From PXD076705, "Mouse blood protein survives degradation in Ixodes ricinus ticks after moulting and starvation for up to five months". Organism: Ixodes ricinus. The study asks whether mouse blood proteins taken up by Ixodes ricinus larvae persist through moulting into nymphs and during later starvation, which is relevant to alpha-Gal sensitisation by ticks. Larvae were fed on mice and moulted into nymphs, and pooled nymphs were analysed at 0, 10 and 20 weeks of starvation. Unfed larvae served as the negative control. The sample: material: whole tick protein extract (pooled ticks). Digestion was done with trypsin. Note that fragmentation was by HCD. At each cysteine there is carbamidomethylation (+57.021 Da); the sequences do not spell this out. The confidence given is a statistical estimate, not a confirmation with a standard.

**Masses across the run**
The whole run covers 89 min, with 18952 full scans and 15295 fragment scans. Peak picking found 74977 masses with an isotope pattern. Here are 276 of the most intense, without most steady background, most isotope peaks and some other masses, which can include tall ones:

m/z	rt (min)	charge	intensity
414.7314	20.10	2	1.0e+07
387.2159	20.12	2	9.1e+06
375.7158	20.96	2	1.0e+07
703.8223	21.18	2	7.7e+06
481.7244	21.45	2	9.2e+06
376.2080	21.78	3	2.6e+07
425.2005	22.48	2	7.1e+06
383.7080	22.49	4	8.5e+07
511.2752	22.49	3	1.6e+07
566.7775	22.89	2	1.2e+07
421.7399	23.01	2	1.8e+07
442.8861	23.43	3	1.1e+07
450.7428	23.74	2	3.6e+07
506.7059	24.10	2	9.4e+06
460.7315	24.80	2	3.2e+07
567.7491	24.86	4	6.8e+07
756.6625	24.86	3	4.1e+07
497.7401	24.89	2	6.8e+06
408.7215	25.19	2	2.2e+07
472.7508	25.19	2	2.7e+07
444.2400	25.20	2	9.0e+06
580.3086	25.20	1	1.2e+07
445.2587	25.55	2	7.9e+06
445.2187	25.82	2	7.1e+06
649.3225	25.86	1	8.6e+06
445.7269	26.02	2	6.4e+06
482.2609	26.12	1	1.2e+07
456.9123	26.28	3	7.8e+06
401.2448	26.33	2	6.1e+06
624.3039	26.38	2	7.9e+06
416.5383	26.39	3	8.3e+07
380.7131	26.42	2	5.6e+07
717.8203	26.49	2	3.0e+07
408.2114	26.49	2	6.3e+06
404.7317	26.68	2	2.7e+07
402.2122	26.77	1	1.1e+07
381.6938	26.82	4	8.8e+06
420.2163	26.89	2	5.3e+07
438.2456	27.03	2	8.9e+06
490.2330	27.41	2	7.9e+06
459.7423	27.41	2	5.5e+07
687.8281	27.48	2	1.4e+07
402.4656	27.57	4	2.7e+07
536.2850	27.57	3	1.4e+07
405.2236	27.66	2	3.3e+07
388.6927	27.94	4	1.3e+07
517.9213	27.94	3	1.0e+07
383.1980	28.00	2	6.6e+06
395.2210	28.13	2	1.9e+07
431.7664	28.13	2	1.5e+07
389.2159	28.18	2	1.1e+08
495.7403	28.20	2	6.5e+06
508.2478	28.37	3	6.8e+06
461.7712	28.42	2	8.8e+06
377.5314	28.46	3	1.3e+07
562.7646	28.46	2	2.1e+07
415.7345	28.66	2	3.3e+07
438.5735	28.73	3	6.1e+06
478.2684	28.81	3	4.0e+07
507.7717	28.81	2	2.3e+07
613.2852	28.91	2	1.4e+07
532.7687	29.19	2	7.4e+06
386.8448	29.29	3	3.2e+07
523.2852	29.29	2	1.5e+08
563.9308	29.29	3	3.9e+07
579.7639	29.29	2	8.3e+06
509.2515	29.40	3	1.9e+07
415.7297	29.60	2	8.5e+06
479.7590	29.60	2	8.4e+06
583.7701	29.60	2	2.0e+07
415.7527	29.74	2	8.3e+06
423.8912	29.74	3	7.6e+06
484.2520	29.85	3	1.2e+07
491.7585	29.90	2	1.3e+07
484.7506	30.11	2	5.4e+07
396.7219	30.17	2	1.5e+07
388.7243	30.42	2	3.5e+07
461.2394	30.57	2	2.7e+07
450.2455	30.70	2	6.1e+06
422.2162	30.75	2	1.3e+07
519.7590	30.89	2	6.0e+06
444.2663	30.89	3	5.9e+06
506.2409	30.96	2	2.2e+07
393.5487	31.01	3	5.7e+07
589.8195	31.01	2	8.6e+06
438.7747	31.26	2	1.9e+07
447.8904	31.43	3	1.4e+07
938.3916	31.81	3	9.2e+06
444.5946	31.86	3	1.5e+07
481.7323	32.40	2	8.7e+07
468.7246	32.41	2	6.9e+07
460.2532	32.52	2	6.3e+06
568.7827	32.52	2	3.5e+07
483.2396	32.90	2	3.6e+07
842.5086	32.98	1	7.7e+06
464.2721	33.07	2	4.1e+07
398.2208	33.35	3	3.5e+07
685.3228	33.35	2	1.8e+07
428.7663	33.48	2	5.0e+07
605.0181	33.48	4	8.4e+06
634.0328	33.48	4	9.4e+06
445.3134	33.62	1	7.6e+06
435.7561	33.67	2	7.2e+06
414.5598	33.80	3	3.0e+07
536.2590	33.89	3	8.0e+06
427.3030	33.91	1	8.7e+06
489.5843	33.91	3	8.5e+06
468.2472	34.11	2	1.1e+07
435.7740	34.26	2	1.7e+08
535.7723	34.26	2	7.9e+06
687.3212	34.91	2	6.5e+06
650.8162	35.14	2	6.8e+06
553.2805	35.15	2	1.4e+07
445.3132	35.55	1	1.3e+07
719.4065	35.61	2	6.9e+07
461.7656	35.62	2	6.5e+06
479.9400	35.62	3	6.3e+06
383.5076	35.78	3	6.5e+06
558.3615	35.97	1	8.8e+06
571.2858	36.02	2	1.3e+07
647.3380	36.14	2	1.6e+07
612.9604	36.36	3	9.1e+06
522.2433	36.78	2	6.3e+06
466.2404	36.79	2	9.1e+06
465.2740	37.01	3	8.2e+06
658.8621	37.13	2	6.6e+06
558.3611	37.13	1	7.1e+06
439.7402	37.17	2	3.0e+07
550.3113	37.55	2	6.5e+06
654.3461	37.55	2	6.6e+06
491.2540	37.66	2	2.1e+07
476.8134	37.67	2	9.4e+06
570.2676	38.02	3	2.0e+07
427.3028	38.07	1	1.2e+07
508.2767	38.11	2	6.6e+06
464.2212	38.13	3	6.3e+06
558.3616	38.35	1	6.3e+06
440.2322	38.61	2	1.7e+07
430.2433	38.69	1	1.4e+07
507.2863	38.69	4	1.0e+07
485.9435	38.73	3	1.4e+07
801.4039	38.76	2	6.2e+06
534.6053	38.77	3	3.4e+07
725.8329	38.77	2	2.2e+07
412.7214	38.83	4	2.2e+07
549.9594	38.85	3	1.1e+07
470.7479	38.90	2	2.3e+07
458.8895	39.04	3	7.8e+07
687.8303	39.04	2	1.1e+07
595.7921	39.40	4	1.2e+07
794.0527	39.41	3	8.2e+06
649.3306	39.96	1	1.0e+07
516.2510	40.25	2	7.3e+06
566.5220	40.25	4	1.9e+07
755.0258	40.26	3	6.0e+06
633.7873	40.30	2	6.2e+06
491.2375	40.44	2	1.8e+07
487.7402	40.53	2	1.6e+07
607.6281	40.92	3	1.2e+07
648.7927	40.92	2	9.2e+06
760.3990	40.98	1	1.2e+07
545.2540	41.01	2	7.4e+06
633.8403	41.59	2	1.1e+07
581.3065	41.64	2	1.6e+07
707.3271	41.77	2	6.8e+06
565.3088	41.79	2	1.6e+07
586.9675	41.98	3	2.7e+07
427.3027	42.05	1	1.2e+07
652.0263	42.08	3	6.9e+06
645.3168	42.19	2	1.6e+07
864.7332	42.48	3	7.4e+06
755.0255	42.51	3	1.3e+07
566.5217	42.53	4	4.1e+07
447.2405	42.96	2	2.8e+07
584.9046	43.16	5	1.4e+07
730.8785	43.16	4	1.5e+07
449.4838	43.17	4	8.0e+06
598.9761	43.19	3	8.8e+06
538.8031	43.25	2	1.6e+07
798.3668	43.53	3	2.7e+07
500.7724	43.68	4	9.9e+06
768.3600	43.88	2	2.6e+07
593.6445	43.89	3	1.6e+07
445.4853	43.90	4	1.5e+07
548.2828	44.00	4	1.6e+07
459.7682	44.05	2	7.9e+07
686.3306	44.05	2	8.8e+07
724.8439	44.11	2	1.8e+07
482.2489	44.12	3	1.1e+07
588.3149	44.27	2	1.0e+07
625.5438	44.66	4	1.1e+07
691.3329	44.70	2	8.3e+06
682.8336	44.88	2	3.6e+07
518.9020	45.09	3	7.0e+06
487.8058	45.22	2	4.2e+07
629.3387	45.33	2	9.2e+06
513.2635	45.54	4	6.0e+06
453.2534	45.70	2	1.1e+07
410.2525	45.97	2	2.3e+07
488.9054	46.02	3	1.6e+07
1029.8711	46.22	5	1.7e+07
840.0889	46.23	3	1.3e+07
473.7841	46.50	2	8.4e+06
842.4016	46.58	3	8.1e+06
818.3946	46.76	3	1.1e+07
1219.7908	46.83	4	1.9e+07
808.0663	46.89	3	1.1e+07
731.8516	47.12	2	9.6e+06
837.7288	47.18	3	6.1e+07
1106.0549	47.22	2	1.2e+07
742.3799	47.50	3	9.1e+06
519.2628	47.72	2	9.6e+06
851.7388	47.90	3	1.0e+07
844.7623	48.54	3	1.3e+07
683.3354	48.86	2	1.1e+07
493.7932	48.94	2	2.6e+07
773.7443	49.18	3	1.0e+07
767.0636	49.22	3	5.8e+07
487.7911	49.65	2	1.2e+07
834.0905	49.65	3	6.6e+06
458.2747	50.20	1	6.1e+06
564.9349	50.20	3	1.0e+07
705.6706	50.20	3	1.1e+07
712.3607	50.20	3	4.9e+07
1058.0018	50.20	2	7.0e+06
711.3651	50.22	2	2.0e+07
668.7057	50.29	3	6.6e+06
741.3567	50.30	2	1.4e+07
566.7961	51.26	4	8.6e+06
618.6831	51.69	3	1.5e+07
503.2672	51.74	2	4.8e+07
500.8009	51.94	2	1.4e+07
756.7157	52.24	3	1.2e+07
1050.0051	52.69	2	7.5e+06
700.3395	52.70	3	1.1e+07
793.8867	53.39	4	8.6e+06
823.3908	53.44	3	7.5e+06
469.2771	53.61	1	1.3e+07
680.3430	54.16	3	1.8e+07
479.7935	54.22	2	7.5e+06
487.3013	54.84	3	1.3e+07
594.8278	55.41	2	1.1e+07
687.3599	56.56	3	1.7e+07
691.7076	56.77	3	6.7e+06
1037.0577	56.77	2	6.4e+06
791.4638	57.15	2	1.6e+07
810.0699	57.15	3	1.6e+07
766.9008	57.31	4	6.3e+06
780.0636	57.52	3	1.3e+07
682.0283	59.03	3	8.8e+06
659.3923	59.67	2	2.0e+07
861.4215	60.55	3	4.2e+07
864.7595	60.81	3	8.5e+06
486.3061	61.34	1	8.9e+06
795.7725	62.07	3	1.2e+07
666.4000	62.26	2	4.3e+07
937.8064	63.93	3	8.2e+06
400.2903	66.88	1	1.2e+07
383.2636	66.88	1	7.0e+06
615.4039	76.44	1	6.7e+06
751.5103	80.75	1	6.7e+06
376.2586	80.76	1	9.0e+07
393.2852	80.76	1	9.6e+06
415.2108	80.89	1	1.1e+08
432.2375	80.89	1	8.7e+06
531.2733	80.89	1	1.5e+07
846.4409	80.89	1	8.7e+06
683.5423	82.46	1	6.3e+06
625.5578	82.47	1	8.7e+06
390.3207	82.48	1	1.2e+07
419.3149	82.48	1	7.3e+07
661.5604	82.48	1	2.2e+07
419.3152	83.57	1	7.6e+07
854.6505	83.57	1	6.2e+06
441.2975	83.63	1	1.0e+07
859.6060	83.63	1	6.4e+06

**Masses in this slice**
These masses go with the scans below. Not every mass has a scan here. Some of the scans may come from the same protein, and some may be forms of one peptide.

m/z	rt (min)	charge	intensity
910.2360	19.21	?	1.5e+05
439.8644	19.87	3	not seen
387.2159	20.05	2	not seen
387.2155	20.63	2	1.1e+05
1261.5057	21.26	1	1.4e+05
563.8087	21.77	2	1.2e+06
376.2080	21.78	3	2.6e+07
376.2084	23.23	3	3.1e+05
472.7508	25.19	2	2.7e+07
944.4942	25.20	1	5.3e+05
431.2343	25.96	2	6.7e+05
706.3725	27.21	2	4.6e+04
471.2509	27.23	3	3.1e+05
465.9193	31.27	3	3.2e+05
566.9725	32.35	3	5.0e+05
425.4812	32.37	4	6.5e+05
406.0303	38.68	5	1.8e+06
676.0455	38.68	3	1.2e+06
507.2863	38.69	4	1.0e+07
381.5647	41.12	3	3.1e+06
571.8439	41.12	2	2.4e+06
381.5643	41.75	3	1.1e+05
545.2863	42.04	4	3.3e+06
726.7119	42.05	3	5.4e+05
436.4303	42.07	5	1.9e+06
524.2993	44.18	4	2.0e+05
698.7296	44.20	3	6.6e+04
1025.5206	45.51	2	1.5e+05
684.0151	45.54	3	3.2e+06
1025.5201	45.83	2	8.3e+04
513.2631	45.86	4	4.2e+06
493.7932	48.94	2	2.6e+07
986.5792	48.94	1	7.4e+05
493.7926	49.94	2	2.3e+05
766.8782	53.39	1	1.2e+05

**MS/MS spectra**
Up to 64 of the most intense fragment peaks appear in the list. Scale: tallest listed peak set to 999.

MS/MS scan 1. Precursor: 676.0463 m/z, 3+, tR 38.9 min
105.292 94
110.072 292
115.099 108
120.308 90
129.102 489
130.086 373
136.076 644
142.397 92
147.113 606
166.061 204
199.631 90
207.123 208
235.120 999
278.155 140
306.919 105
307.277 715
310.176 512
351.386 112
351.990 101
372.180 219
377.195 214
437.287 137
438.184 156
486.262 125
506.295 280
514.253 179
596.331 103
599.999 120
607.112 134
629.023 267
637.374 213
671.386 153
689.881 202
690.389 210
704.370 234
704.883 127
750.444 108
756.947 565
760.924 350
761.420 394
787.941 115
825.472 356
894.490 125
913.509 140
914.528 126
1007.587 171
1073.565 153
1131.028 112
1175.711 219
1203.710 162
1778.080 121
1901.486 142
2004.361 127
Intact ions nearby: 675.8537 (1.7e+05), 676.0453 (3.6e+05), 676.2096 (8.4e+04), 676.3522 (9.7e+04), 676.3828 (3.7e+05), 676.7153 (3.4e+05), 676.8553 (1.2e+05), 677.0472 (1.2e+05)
Peaks accounted for: 110.072: immonium H, 129.102: y(1)-H2O, 130.086: y(1)-NH3, 136.076: immonium Y, 147.113: y(1), 310.176: y(2), 372.180: PHH internal, 377.195: b(4), 486.262: a(5), 506.295: y(4), 514.253: b(5), 704.370: b(13)²⁺, 756.947: y(13)²⁺, 760.924: b(14)²⁺, 761.420: b(14)²⁺ M+1, 825.472: y(14)²⁺
Proposed peptide: AAPHHPELVRDIALPVYK - 90%
From: Putative vitellogenin-2 (V5GJN1)

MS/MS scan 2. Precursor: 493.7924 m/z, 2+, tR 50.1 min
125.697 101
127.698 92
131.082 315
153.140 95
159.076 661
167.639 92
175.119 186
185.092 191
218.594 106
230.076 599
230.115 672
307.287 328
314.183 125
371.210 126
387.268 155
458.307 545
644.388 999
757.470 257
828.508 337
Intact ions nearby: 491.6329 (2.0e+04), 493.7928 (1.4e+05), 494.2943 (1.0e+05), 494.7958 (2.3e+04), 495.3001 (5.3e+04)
Peaks accounted for: 131.082: a(2), 159.076: b(2), 175.119: y(1), 230.115: b(3), 314.183: y(5)-NH3²⁺, 371.210: ALW internal, 387.268: y(3), 458.307: y(4), 644.388: y(5), 757.470: y(6), 828.508: y(7)
Proposed peptide: SAALWALVR - 99%
From: Putative vitellogenin-2 (V5GJN1)

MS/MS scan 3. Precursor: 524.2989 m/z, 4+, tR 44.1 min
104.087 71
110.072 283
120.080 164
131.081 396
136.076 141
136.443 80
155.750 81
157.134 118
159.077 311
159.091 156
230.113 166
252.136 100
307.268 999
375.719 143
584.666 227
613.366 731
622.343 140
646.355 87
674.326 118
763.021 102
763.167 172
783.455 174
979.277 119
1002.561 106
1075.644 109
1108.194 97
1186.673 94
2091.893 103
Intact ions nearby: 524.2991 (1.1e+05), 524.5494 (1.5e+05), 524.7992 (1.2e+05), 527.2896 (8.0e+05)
Peaks accounted for: 110.072: immonium H, 131.081: a(2), 159.077: b(2), 159.091: immonium W, 230.113: b(3), 375.719: y(6)²⁺, 584.666: y(15)³⁺, 613.366: y(5), 783.455: y(14)²⁺
Proposed peptide: SAALWALVRAAPHHPELVR - 90%
From: Putative vitellogenin-2 (V5GJN1)

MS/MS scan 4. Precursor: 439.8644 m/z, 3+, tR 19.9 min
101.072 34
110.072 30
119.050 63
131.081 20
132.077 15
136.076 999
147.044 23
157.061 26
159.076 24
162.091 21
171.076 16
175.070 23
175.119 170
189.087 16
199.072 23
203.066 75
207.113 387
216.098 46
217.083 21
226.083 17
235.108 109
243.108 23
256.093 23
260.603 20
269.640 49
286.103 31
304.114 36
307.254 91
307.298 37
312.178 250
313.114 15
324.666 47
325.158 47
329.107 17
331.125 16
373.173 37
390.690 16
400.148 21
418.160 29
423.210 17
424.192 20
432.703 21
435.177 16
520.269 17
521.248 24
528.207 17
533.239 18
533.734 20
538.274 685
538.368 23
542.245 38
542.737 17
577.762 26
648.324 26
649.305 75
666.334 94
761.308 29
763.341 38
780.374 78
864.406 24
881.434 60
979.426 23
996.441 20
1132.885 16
Peaks accounted for: 101.072: immonium Q, 110.072: immonium H, 131.081: AS-CO internal, 136.076: immonium Y, 159.076: AS internal, 175.070: SD-CO internal, 175.119: y(1), 189.087: DT-CO internal, 199.072: DT-H2O internal, 203.066: SD internal, 207.113: a(2), 216.098: TN internal, 217.083: DT internal, 235.108: b(2), 243.108: NQ internal, 269.640: y(4)²⁺, 286.103: SDT-H2O internal, 304.114: SDT internal, 312.178: y(2), 313.114: DTN-H2O internal, 324.666: y(5)-H2O²⁺, 325.158: y(5)-NH3²⁺, 331.125: DTN internal, 390.690: y(6)²⁺, 418.160: SDTN internal, 423.210: y(3)-H2O, 424.192: y(3)-NH3, 432.703: y(7)-NH3²⁺, 520.269: y(4)-H2O, 521.248: y(4)-NH3, 533.239: y(9)-H2O²⁺, 533.734: y(9)-NH3²⁺, 538.274: y(4), 542.245: y(9)²⁺, 577.762: y(10)²⁺, 648.324: y(5)-H2O, 649.305: y(5)-NH3, 666.334: y(5), 763.341: y(6)-NH3, 780.374: y(6), 864.406: y(7)-NH3, 979.426: y(8)-NH3, 996.441: y(8)
Proposed peptide: YASDTNQPEHR - 99%
From: Putative vitellogenin-2 (V5GJN1)

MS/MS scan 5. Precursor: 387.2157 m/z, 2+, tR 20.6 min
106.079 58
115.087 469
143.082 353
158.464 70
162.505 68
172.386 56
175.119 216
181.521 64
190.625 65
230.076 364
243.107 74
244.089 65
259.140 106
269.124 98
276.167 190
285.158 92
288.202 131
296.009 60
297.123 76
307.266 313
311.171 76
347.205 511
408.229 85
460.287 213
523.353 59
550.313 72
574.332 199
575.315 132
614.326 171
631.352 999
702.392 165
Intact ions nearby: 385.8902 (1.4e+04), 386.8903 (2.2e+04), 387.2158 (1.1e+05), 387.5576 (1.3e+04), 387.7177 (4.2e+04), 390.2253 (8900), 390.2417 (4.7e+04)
Peaks accounted for: 115.087: a(2), 143.082: b(2), 175.119: y(1), 243.107: AGN internal, 259.140: y(2)-NH3, 276.167: y(2), 285.158: GNL internal, 297.123: b(4)-NH3, 347.205: y(3), 460.287: y(4), 574.332: y(5), 614.326: y(6)-NH3, 631.352: y(6), 702.392: y(7)
Proposed peptide: AAGNLATR - 99%
From: Putative vitellogenin-2 (V5GJN1)

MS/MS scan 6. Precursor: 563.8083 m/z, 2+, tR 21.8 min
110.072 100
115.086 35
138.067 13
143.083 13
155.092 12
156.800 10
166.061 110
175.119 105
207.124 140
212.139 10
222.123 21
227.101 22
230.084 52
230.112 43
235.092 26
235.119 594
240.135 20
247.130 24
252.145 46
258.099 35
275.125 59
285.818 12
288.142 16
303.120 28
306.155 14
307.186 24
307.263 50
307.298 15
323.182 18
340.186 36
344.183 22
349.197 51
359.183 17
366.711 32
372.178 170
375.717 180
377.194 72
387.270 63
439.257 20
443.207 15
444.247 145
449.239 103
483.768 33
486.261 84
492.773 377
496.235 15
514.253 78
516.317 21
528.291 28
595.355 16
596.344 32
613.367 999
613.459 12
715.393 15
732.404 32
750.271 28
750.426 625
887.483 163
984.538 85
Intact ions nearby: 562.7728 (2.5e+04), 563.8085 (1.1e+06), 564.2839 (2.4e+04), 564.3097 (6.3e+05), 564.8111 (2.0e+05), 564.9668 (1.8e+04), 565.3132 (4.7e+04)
Compared with scan 1, the neutral mass is about 899.52 Da lighter. Recurring here: scan 1's b(4) and b(5). Moved by the same mass, divided by the ion's charge: that scan's y(13)²⁺ to 307.186 (y(5)²⁺ here), y(14)²⁺ to 375.717 (y(6)²⁺ here).
Peaks accounted for: 110.072: immonium H, 115.086: a(2), 143.083: b(2), 175.119: y(1), 207.124: PH-CO internal, 212.139: a(3), 222.123: b(3)-H2O, 227.101: PE internal, 235.119: PH internal, 240.135: b(3), 247.130: HH-CO internal, 275.125: HH internal, 306.155: b(6)²⁺, 307.186: y(5)²⁺, 340.186: PEL internal, 349.197: a(4), 359.183: b(4)-H2O, 366.711: y(6)-H2O²⁺, 372.178: PHH internal, 375.717: y(6)²⁺, 377.194: b(4), 387.270: y(3), 439.257: PELV internal, 444.247: y(7)²⁺, 483.768: y(8)-H2O²⁺, 486.261: a(5), 492.773: y(8)²⁺, 514.253: b(5), 516.317: y(4), 528.291: y(9)²⁺, 595.355: y(5)-H2O, 596.344: y(5)-NH3, 613.367: y(5), 750.426: y(6), 887.483: y(7), 984.538: y(8)
Proposed peptide: AAPHHPELVR - 99%
From: Putative vitellogenin-2 (V5GJN1)

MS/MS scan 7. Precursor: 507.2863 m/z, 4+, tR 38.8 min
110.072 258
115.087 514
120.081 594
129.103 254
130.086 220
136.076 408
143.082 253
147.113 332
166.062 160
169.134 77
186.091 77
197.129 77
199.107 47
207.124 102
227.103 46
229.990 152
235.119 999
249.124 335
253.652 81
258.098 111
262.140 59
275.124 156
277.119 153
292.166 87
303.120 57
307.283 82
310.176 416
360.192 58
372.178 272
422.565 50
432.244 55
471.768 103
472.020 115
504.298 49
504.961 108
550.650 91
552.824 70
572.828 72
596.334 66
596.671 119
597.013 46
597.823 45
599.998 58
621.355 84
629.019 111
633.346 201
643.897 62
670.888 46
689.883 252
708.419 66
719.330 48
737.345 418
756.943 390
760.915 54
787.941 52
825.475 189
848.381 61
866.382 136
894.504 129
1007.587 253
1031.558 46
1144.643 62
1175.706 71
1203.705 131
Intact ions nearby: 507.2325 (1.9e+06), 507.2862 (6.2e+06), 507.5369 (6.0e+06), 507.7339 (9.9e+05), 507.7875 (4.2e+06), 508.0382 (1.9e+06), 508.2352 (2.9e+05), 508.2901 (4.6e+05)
The same neutral mass as scan 1, at another charge and at about the same time. The peaks in common include that scan's b(14)²⁺, y(1), y(2), y(13)²⁺ and y(14)²⁺.
Peaks accounted for: 110.072: immonium H, 115.087: a(2), 129.103: y(1)-H2O, 130.086: y(1)-NH3, 136.076: immonium Y, 143.082: b(2), 147.113: y(1), 253.652: y(4)²⁺, 292.166: y(2)-H2O, 310.176: y(2), 360.192: PVY internal, 372.178: PHH internal, 471.768: y(16)⁴⁺, 472.020: y(16)⁴⁺ M+1, 504.961: y(13)³⁺, 550.650: y(14)³⁺, 596.334: y(15)³⁺, 596.671: y(15)³⁺ M+1, 643.897: y(11)²⁺, 708.419: y(12)²⁺, 756.943: y(13)²⁺, 760.915: b(14)²⁺, 825.475: y(14)²⁺
Proposed peptide: AAPHHPELVRDIALPVYK - 99%
From: Putative vitellogenin-2 (V5GJN1)

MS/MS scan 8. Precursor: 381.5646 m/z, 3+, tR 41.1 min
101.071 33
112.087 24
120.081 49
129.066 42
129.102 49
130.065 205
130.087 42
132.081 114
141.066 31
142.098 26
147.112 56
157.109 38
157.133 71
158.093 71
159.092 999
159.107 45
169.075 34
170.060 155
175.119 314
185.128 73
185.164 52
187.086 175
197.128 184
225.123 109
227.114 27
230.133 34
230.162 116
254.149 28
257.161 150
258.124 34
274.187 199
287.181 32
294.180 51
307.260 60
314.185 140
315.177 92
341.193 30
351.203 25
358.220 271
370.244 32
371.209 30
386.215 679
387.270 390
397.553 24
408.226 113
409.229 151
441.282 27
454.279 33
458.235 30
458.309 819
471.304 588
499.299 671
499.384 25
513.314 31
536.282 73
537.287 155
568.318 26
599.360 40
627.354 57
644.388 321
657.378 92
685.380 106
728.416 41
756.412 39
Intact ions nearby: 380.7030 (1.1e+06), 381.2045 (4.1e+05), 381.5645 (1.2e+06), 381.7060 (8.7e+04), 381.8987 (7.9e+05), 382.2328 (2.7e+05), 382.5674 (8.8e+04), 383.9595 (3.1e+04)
Relative to scan 2, this peptide measures about 156.10 Da heavier. Shared peaks include scan 2's y(1), y(3), y(4) and y(5). Shifted by that mass: that scan's b(2) to 315.177 (b(3) here), b(3) to 386.215 (b(4) here).
Peaks accounted for: 112.087: immonium R-NH3, 157.109: y(1)-H2O, 157.133: AL-CO internal, 158.093: b(3)²⁺, 159.092: immonium W, 175.119: y(1), 185.128: AL internal, 227.114: b(2)-NH3, 257.161: y(2)-NH3, 258.124: WA internal, 274.187: y(2), 287.181: a(3), 314.185: y(5)-NH3²⁺, 315.177: b(3), 358.220: a(4), 370.244: y(3)-NH3, 371.209: ALW internal, 386.215: b(4), 387.270: y(3), 441.282: y(4)-NH3, 458.309: y(4), 471.304: a(5), 499.299: b(5), 644.388: y(5), 685.380: b(6), 728.416: a(7), 756.412: b(7)
Proposed peptide: RSAALWALVR - 99%
From: Putative vitellogenin-2 (V5GJN1)

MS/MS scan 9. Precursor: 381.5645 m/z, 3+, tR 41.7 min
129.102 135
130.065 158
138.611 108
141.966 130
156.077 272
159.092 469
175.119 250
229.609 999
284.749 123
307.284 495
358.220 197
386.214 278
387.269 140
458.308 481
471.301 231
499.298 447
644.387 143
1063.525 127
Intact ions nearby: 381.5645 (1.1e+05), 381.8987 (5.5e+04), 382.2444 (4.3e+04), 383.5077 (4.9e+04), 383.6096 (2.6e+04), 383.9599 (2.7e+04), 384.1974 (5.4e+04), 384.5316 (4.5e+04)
The same precursor as scan 8. Shared peaks include that scan's b(4), b(5), y(1), y(3), y(4) and y(5).
Peaks accounted for: 159.092: immonium W, 175.119: y(1), 358.220: a(4), 386.214: b(4), 387.269: y(3), 458.308: y(4), 471.301: a(5), 499.298: b(5), 644.387: y(5)
Proposed peptide: RSAALWALVR - 99%
From: Putative vitellogenin-2 (V5GJN1)

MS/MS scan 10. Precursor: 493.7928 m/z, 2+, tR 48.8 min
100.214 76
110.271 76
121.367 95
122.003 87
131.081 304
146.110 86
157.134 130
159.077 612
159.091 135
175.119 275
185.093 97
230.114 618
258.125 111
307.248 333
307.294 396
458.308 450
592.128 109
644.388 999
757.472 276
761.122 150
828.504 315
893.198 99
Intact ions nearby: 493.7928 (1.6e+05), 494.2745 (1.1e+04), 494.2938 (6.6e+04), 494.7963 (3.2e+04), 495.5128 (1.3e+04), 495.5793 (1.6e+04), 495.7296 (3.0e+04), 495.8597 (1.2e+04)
Same precursor as scan 2. The peaks in common include scan 2's b(2), b(3), y(1), y(4), y(5), y(6) and y(7).
Peaks accounted for: 131.081: a(2), 159.077: b(2), 159.091: immonium W, 175.119: y(1), 230.114: b(3), 258.125: WA internal, 458.308: y(4), 644.388: y(5), 757.472: y(6), 828.504: y(7)
Proposed peptide: SAALWALVR - 99%
From: Putative vitellogenin-2 (V5GJN1)

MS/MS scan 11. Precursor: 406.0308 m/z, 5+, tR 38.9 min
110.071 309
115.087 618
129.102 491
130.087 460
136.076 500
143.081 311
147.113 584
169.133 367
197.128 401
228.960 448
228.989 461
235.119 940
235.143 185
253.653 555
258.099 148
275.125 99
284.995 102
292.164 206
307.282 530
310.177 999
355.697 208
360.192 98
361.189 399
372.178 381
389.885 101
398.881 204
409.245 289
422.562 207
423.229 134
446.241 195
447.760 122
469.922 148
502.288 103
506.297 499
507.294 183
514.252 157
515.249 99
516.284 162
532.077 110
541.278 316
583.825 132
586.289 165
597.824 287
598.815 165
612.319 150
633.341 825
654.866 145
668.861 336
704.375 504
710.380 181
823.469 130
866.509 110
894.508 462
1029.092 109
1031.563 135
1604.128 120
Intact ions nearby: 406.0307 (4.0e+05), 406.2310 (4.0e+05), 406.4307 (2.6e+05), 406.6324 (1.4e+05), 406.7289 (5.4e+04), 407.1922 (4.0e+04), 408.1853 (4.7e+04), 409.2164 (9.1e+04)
Same neutral mass as scan 1, at another charge and at about the same time. The peaks in common include scan 1's b(5), b(13)²⁺, y(1), y(2) and y(4).
Peaks accounted for: 110.071: immonium H, 115.087: a(2), 129.102: y(1)-H2O, 130.087: y(1)-NH3, 136.076: immonium Y, 143.081: b(2), 147.113: y(1), 253.653: y(4)²⁺, 292.164: y(2)-H2O, 310.177: y(2), 360.192: PVY internal, 372.178: PHH internal, 409.245: y(3), 446.241: b(12)³⁺, 469.922: b(13)³⁺, 506.297: y(4), 514.252: b(5), 612.319: b(11)²⁺, 668.861: b(12)²⁺, 704.375: b(13)²⁺, 710.380: PELVRD internal
Proposed peptide: AAPHHPELVRDIALPVYK - 99%
From: Putative vitellogenin-2 (V5GJN1)

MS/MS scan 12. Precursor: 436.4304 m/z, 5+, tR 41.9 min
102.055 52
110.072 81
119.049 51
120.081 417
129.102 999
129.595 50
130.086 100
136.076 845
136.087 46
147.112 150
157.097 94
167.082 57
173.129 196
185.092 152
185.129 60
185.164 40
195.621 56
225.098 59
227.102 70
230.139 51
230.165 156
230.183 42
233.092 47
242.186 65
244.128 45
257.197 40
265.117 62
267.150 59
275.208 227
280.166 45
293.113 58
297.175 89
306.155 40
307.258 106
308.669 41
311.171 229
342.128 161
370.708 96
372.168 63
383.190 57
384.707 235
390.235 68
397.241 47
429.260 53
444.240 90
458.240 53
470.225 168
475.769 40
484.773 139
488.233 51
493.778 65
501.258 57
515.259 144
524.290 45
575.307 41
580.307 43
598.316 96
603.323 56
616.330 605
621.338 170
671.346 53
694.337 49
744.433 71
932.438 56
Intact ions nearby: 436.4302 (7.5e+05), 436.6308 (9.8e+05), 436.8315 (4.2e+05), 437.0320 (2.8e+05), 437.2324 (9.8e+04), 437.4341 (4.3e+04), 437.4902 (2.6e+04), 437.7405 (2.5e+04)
Peaks accounted for: 102.055: immonium E, 110.072: immonium H, 120.081: immonium F, 129.102: y(1)-H2O, 129.595: y(2)-NH3²⁺, 130.086: y(1)-NH3, 136.076: immonium Y, 147.112: y(1), 157.097: a(2), 167.082: b(2)-H2O, 185.092: b(2), 195.621: y(3)²⁺, 225.098: SH internal, 227.102: PE internal, 242.186: IK internal, 244.128: DK internal, 257.197: y(2)-H2O, 265.117: YE-CO internal, 275.208: y(2), 280.166: b(3)-H2O, 293.113: YE internal, 308.669: y(5)²⁺, 311.171: b(6)²⁺, 342.128: PED internal, 372.168: SHF internal, 384.707: b(7)²⁺, 390.235: y(3), 397.241: b(4), 429.260: y(7)²⁺, 458.240: b(8)²⁺, 470.225: KPED internal, 484.773: y(8)-H2O²⁺, 493.778: y(8)²⁺, 501.258: y(4)-H2O, 515.259: b(9)²⁺, 575.307: y(9)²⁺, 598.316: y(5)-H2O, 603.323: b(6)-H2O, 616.330: y(5), 621.338: b(6), 744.433: y(6)
Proposed peptide: PSIVSHFFNYEIKPEDKK - 99%
From: Putative vitellogenin-2 (V5GJN1)

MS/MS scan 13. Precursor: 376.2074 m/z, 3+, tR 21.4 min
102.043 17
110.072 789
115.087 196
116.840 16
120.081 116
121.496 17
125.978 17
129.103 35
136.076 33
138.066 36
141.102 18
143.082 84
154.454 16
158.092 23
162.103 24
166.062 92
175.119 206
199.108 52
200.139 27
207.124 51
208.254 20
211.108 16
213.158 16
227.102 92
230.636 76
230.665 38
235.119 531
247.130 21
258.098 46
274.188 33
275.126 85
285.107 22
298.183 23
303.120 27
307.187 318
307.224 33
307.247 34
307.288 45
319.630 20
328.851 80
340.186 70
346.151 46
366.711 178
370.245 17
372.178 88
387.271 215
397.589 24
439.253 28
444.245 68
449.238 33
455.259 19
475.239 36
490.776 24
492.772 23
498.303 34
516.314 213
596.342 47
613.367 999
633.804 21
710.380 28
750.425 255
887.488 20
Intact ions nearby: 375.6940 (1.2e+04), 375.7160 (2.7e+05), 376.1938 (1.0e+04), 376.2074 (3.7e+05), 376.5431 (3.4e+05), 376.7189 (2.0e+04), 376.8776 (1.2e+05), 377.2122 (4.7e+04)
The same neutral mass as scan 6, in a different charge state and at about the same time. Shared peaks include that scan's y(3), y(4), y(5), y(5)²⁺, y(6), y(7), y(7)²⁺ and y(8)²⁺.
Peaks accounted for: 110.072: immonium H, 115.087: a(2), 143.082: b(2), 158.092: y(1)-NH3, 175.119: y(1), 199.108: PE-CO internal, 207.124: PH-CO internal, 213.158: LV internal, 227.102: PE internal, 235.119: PH internal, 247.130: HH-CO internal, 274.188: y(2), 275.126: HH internal, 298.183: y(5)-H2O²⁺, 307.187: y(5)²⁺, 328.851: y(8)³⁺, 340.186: PEL internal, 366.711: y(6)-H2O²⁺, 370.245: y(3)-NH3, 372.178: PHH internal, 387.271: y(3), 439.253: PELV internal, 444.245: y(7)²⁺, 492.772: y(8)²⁺, 498.303: y(4)-H2O, 516.314: y(4), 596.342: y(5)-NH3, 613.367: y(5), 750.425: y(6), 887.488: y(7)
Proposed peptide: AAPHHPELVR - 99%
From: Putative vitellogenin-2 (V5GJN1)

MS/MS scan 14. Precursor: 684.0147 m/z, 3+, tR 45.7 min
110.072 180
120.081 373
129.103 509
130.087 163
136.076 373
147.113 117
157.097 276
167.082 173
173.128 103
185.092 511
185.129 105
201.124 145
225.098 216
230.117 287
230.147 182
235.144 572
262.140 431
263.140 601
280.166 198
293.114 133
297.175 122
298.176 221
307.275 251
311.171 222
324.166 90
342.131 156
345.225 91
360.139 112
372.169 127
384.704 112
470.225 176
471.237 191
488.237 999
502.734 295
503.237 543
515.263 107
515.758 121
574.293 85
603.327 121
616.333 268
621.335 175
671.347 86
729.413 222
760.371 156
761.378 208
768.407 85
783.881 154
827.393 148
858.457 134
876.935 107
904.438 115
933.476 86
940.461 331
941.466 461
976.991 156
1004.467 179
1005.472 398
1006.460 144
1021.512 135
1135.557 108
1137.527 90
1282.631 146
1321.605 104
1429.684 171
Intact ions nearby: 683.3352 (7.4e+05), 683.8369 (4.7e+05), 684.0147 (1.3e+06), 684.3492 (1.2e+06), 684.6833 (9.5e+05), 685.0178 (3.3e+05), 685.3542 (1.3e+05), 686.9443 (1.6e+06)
Compared with scan 12, this peptide measures about 128.09 Da lighter. The peaks in common include scan 12's b(2), b(6), b(6)²⁺, b(7)²⁺, b(9)²⁺ and y(1). Moved by the same mass: scan 12's y(3) to 262.140 (y(2) here), y(5) to 488.237 (y(4) here), y(6) to 616.333 (y(5) here).
Peaks accounted for: 110.072: immonium H, 120.081: immonium F, 129.103: y(1)-H2O, 130.087: y(1)-NH3, 136.076: immonium Y, 147.113: y(1), 157.097: a(2), 167.082: b(2)-H2O, 173.128: SI-CO internal, 185.092: b(2), 201.124: SI internal, 225.098: SH internal, 262.140: y(2), 280.166: b(3)-H2O, 293.114: YE internal, 298.176: b(3), 311.171: b(6)²⁺, 324.166: VSH internal, 342.131: PED internal, 372.169: SHF internal, 384.704: b(7)²⁺, 470.225: y(4)-H2O, 471.237: VSHF internal, 488.237: y(4), 515.263: b(9)²⁺, 603.327: b(6)-H2O, 616.333: y(5), 621.335: b(6), 729.413: y(6), 768.407: b(7), 783.881: y(12)²⁺, 827.393: y(13)²⁺, 858.457: y(7), 876.935: y(14)²⁺, 933.476: y(15)²⁺, 976.991: y(16)²⁺, 1021.512: y(8), 1135.557: y(9), 1282.631: y(10), 1321.605: b(11), 1429.684: y(11)
Proposed peptide: PSIVSHFFNYEIKPEDK - 99%
From: Putative vitellogenin-2 (V5GJN1)

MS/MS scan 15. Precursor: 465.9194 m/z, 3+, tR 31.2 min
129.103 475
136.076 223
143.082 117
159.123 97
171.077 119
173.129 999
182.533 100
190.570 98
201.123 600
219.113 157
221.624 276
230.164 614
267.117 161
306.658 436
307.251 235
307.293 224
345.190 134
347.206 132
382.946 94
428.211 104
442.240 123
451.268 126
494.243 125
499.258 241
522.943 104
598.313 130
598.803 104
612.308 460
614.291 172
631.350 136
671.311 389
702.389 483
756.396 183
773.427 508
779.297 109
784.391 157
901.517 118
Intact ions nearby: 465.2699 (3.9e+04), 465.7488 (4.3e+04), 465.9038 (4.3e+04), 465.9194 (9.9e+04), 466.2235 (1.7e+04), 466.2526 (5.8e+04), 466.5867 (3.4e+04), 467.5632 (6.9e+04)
Against scan 5, the neutral mass is about 622.32 Da heavier. The peaks in common include that scan's y(3), y(6) and y(7).
Peaks accounted for: 136.076: immonium Y, 143.082: AA internal, 173.129: a(2), 201.123: b(2), 347.206: y(3), 451.268: y(9)²⁺, 494.243: YMKA internal, 598.313: y(11)²⁺, 631.350: y(6), 702.389: y(7), 756.396: y(8)-NH3, 773.427: y(8), 901.517: y(9)
Proposed peptide: TVYMKAAGNLATR - 99%
From: Putative vitellogenin-2 (V5GJN1)

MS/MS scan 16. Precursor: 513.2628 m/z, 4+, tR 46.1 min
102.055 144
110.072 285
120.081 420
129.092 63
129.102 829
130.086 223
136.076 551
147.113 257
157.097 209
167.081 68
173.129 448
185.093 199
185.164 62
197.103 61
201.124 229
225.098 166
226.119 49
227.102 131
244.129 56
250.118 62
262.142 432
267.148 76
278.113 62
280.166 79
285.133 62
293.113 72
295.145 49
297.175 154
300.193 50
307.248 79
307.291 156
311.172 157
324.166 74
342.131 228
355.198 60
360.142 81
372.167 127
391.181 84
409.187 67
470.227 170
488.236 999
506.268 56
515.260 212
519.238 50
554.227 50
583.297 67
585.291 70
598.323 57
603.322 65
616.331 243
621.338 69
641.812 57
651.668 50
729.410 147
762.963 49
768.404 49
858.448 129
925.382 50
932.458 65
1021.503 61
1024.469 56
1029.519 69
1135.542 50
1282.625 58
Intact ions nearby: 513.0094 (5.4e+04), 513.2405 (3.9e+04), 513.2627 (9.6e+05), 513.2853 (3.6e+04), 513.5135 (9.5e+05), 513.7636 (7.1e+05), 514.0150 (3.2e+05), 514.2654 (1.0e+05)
Same neutral mass as scan 14, in a different charge state and at about the same time. The peaks in common include scan 14's y(2), y(4), y(5), y(6), y(7), y(8), y(9) and y(10).
Peaks accounted for: 102.055: immonium E, 110.072: immonium H, 120.081: immonium F, 129.102: y(1)-H2O, 130.086: y(1)-NH3, 136.076: immonium Y, 147.113: y(1), 157.097: a(2), 167.081: b(2)-H2O, 173.129: SI-CO internal, 185.093: b(2), 197.103: SH-CO internal, 201.124: SI internal, 225.098: SH internal, 227.102: PE internal, 244.129: y(2)-H2O, 250.118: NY-CO internal, 262.142: y(2), 267.148: FF-CO internal, 278.113: NY internal, 280.166: b(3)-H2O, 285.133: HF internal, 293.113: YE internal, 295.145: FF internal, 300.193: SIV internal, 311.172: b(6)²⁺, 324.166: VSH internal, 342.131: PED internal, 355.198: KPE internal, 372.167: SHF internal, 391.181: y(3), 409.187: FFN internal, 470.227: y(4)-H2O, 488.236: y(4), 515.260: b(9)²⁺, 519.238: SHFF internal, 554.227: FNYE internal, 598.323: y(5)-H2O, 603.322: b(6)-H2O, 616.331: y(5), 621.338: b(6), 641.812: y(10)²⁺, 651.668: y(16)³⁺, 729.410: y(6), 768.404: b(7), 858.448: y(7), 1021.503: y(8), 1029.519: b(9), 1135.542: y(9), 1282.625: y(10)
Proposed peptide: PSIVSHFFNYEIKPEDK - 99%
From: Putative vitellogenin-2 (V5GJN1)

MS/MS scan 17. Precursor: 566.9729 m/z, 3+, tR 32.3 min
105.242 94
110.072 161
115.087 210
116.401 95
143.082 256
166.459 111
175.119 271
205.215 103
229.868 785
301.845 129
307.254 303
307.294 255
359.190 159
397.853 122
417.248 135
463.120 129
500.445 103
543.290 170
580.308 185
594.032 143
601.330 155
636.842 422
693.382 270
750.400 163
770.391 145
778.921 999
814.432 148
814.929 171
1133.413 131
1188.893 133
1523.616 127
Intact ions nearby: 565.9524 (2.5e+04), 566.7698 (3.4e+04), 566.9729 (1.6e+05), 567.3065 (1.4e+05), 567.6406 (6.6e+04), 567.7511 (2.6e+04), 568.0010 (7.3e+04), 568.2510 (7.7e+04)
Peaks accounted for: 110.072: immonium H, 115.087: a(2), 143.082: b(2), 175.119: y(1), 359.190: y(5)²⁺, 417.248: y(3), 543.290: y(15)³⁺, 580.308: y(4), 601.330: y(10)²⁺, 636.842: y(11)²⁺, 693.382: y(12)²⁺, 750.400: y(13)²⁺, 770.391: y(14)-NH3²⁺, 778.921: y(14)²⁺, 814.432: y(15)²⁺, 814.929: y(15)²⁺ M+1
Proposed peptide: AAGNLATRGAVHYLER - 99%
From: Putative vitellogenin-2 (V5GJN1)

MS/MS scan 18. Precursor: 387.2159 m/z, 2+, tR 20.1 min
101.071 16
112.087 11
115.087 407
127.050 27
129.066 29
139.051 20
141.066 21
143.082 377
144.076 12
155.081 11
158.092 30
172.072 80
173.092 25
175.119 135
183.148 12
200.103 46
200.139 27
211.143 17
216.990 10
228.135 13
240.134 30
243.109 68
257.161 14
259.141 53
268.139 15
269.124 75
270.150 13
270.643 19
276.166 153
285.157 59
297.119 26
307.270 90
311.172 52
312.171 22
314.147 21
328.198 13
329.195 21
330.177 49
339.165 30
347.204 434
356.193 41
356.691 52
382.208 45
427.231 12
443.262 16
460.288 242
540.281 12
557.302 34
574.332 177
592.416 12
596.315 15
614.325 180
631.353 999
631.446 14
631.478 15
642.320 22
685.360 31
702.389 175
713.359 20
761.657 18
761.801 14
The same precursor as scan 5. The peaks in common include scan 5's b(2), y(1), y(2), y(3), y(4), y(5), y(6) and y(7).
Peaks accounted for: 101.071: AG-CO internal, 112.087: immonium R-NH3, 115.087: a(2), 129.066: AG internal, 143.082: b(2), 144.076: GN-CO internal, 155.081: AT-H2O internal, 158.092: y(1)-NH3, 172.072: GN internal, 173.092: AT internal, 175.119: y(1), 200.103: b(3), 200.139: NL-CO internal, 228.135: NL internal, 243.109: AGN internal, 259.141: y(2)-NH3, 276.166: y(2), 285.157: GNL internal, 297.119: b(4)-NH3, 314.147: b(4), 329.195: y(3)-H2O, 330.177: y(3)-NH3, 347.204: y(3), 356.193: AGNL internal, 427.231: b(5), 443.262: y(4)-NH3, 460.288: y(4), 557.302: y(5)-NH3, 574.332: y(5), 614.325: y(6)-NH3, 631.353: y(6), 685.360: y(7)-NH3, 702.389: y(7)
Proposed peptide: AAGNLATR - 99%
From: Putative vitellogenin-2 (V5GJN1)

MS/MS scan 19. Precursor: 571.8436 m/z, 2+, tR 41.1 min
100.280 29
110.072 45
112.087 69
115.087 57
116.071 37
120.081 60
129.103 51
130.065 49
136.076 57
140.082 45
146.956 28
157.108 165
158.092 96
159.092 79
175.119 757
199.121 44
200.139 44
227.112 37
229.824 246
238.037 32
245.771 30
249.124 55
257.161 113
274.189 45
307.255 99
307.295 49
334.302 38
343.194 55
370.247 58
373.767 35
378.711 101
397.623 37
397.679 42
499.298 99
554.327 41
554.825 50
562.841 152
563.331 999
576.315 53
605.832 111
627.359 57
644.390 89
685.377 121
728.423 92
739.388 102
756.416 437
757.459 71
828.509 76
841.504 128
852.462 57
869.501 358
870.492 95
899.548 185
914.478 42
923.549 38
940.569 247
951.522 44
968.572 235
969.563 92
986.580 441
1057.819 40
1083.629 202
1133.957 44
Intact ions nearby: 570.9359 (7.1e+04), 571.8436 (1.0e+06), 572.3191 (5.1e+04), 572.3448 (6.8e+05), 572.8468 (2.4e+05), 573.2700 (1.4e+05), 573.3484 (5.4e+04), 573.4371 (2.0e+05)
Same neutral mass as scan 8, at another charge and at about the same time. Recurring here: that scan's b(5), b(6), b(7), y(1), y(2) and y(5).
Peaks accounted for: 112.087: immonium R-NH3, 157.108: y(1)-H2O, 158.092: y(1)-NH3, 159.092: immonium W, 175.119: y(1), 227.112: b(2)-NH3, 257.161: y(2)-NH3, 274.189: y(2), 343.194: b(6)²⁺, 370.247: y(3)-NH3, 378.711: b(7)²⁺, 499.298: b(5), 562.841: prec-H2O²⁺, 563.331: prec-NH3²⁺, 627.359: y(5)-NH3, 644.390: y(5), 685.377: b(6), 728.423: a(7), 739.388: b(7)-NH3, 756.416: b(7), 828.509: y(7), 841.504: a(8), 869.501: b(8), 899.548: y(8), 940.569: a(9), 968.572: b(9), 969.563: y(9)-NH3, 986.580: y(9)
Proposed peptide: RSAALWALVR - 99%
From: Putative vitellogenin-2 (V5GJN1)

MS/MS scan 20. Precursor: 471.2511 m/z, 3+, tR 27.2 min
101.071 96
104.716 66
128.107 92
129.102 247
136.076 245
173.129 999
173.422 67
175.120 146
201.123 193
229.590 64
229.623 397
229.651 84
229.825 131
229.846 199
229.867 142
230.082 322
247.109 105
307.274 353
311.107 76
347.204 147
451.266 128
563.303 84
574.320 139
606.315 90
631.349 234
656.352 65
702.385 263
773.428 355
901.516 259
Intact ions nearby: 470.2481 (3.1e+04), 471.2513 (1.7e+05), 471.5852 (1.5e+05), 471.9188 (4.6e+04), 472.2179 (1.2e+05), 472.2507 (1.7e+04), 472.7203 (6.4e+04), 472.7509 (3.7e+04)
Against scan 15, the neutral mass is about 16.00 Da heavier. The peaks in common include scan 15's b(2), y(3), y(6), y(7), y(8), y(9) and y(9)²⁺. Shifted by that mass, divided by the ion's charge: that scan's y(11)²⁺ to 606.315.
Peaks accounted for: 136.076: immonium Y, 173.129: a(2), 175.120: y(1), 201.123: b(2), 311.107: YM[+15.9949] internal, 347.204: y(3), 451.266: y(9)²⁺, 574.320: y(5), 606.315: y(11)²⁺, 631.349: y(6), 702.385: y(7), 773.428: y(8), 901.516: y(9)
Proposed peptide: TVYM[+15.9949]KAAGNLATR - 99%
From: Putative vitellogenin-2 (V5GJN1)

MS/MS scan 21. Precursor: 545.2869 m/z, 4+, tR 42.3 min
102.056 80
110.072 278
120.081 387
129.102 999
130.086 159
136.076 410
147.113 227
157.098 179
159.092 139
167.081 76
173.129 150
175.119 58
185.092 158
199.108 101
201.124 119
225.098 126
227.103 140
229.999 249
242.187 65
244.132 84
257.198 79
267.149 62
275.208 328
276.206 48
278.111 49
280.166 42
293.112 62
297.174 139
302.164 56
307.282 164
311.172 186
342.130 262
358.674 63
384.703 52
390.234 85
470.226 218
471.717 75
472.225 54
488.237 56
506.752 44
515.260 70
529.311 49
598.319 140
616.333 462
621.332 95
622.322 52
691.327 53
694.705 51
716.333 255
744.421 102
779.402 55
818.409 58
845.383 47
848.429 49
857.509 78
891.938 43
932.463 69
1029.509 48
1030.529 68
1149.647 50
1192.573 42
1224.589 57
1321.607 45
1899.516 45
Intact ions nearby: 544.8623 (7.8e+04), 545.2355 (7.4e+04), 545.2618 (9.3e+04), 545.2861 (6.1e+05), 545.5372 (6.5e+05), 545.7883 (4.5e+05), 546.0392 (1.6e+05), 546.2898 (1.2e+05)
Same neutral mass as scan 12, at another charge and at about the same time. The peaks in common include that scan's b(6)²⁺, b(7)²⁺, b(9)²⁺, y(1), y(2), y(3), y(5) and y(6).
Peaks accounted for: 102.056: immonium E, 110.072: immonium H, 120.081: immonium F, 129.102: y(1)-H2O, 130.086: y(1)-NH3, 136.076: immonium Y, 147.113: y(1), 157.098: a(2), 167.081: b(2)-H2O, 173.129: SI-CO internal, 185.092: b(2), 199.108: PE-CO internal, 201.124: SI internal, 225.098: SH internal, 227.103: PE internal, 242.187: IK internal, 257.198: y(2)-H2O, 275.208: y(2), 278.111: NY internal, 280.166: b(3)-H2O, 293.112: YE internal, 302.164: b(6)-H2O²⁺, 311.172: b(6)²⁺, 342.130: PED internal, 384.703: b(7)²⁺, 390.234: y(3), 470.226: KPED internal, 506.752: b(9)-NH3²⁺, 515.260: b(9)²⁺, 598.319: y(5)-H2O, 616.333: y(5), 621.332: b(6), 744.421: y(6), 779.402: y(12)²⁺, 857.509: y(7), 932.463: y(15)-NH3²⁺, 1029.509: b(9), 1192.573: b(10), 1321.607: b(11)
Proposed peptide: PSIVSHFFNYEIKPEDKK - 99%
From: Putative vitellogenin-2 (V5GJN1)

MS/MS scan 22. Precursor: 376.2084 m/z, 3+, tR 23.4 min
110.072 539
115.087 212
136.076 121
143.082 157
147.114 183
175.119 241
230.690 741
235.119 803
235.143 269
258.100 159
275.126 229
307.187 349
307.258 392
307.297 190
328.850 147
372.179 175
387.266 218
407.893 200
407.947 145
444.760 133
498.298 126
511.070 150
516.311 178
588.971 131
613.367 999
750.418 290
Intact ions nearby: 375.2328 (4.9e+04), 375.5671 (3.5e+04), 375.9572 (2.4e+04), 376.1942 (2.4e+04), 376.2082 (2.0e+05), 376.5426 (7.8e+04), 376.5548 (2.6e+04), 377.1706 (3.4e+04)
The same neutral mass as scan 6, at another charge, but 2 min later. Shared peaks include that scan's b(2), y(1), y(3), y(4), y(5), y(5)²⁺ and y(6).
Peaks accounted for: 110.072: immonium H, 115.087: a(2), 143.082: b(2), 175.119: y(1), 235.119: PH internal, 275.126: HH internal, 307.187: y(5)²⁺, 328.850: y(8)³⁺, 372.179: PHH internal, 387.266: y(3), 498.298: y(4)-H2O, 516.311: y(4), 613.367: y(5), 750.418: y(6)
Proposed peptide: AAPHHPELVR - 99%
From: Putative vitellogenin-2 (V5GJN1)

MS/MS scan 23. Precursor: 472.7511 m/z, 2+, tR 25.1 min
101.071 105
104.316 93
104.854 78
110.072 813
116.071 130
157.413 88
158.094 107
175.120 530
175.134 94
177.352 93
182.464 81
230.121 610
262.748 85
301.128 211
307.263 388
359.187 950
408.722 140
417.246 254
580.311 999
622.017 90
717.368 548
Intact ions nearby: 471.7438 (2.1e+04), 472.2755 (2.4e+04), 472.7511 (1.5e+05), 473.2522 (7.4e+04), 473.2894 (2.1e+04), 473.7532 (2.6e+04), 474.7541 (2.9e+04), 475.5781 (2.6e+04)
Against scan 17, this peptide measures about 754.41 Da lighter. Recurring here: that scan's y(1), y(3), y(4) and y(5)²⁺.
Peaks accounted for: 101.071: a(2), 110.072: immonium H, 158.094: y(1)-NH3, 175.120: y(1), 301.128: HY internal, 359.187: y(5)²⁺, 408.722: y(6)²⁺, 417.246: y(3), 580.311: y(4), 717.368: y(5)
Proposed peptide: GAVHYLER - 99%
From: Putative vitellogenin-2 (V5GJN1)

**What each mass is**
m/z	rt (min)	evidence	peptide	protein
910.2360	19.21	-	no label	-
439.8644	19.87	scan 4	YASDTNQPEHR	Putative vitellogenin-2 (V5GJN1)
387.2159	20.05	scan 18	AAGNLATR	Putative vitellogenin-2 (V5GJN1)
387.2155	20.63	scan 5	AAGNLATR	Putative vitellogenin-2 (V5GJN1)
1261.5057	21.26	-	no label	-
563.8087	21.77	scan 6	AAPHHPELVR	Putative vitellogenin-2 (V5GJN1)
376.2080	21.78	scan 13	AAPHHPELVR	Putative vitellogenin-2 (V5GJN1)
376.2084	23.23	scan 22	AAPHHPELVR	Putative vitellogenin-2 (V5GJN1)
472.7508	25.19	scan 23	GAVHYLER	Putative vitellogenin-2 (V5GJN1)
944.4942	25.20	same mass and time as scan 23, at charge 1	GAVHYLER	Putative vitellogenin-2 (V5GJN1)
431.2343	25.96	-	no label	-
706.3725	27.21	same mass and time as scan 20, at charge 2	TVYM[+15.9949]KAAGNLATR	Putative vitellogenin-2 (V5GJN1)
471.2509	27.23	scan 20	TVYM[+15.9949]KAAGNLATR	Putative vitellogenin-2 (V5GJN1)
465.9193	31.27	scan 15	TVYMKAAGNLATR	Putative vitellogenin-2 (V5GJN1)
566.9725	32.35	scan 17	AAGNLATRGAVHYLER	Putative vitellogenin-2 (V5GJN1)
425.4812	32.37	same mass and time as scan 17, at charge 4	AAGNLATRGAVHYLER	Putative vitellogenin-2 (V5GJN1)
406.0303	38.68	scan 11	AAPHHPELVRDIALPVYK	Putative vitellogenin-2 (V5GJN1)
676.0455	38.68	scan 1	AAPHHPELVRDIALPVYK	Putative vitellogenin-2 (V5GJN1)
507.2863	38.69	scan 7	AAPHHPELVRDIALPVYK	Putative vitellogenin-2 (V5GJN1)
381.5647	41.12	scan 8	RSAALWALVR	Putative vitellogenin-2 (V5GJN1)
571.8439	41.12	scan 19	RSAALWALVR	Putative vitellogenin-2 (V5GJN1)
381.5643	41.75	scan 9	RSAALWALVR	Putative vitellogenin-2 (V5GJN1)
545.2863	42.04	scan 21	PSIVSHFFNYEIKPEDKK	Putative vitellogenin-2 (V5GJN1)
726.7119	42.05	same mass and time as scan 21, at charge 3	PSIVSHFFNYEIKPEDKK	Putative vitellogenin-2 (V5GJN1)
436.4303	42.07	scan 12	PSIVSHFFNYEIKPEDKK	Putative vitellogenin-2 (V5GJN1)
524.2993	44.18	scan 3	SAALWALVRAAPHHPELVR	Putative vitellogenin-2 (V5GJN1)
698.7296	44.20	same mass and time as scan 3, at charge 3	SAALWALVRAAPHHPELVR	Putative vitellogenin-2 (V5GJN1)
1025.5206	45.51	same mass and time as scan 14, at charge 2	PSIVSHFFNYEIKPEDK	Putative vitellogenin-2 (V5GJN1)
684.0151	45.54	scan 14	PSIVSHFFNYEIKPEDK	Putative vitellogenin-2 (V5GJN1)
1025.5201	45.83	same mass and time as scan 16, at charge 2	PSIVSHFFNYEIKPEDK	Putative vitellogenin-2 (V5GJN1)
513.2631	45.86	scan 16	PSIVSHFFNYEIKPEDK	Putative vitellogenin-2 (V5GJN1)
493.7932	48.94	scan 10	SAALWALVR	Putative vitellogenin-2 (V5GJN1)
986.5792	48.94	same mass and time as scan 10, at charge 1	SAALWALVR	Putative vitellogenin-2 (V5GJN1)
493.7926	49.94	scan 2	SAALWALVR	Putative vitellogenin-2 (V5GJN1)
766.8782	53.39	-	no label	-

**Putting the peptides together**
- Scans 1, 2, 3, 4, 5, 6, 7, 8, 9, 10, 11, 12, 13, 14, 15, 16, 17, 18, 19, 20, 21, 22 and 23: 12 peptides of Putative vitellogenin-2 (V5GJN1). These scans cover residues 485-502 and 510-569 of its 1537 residues.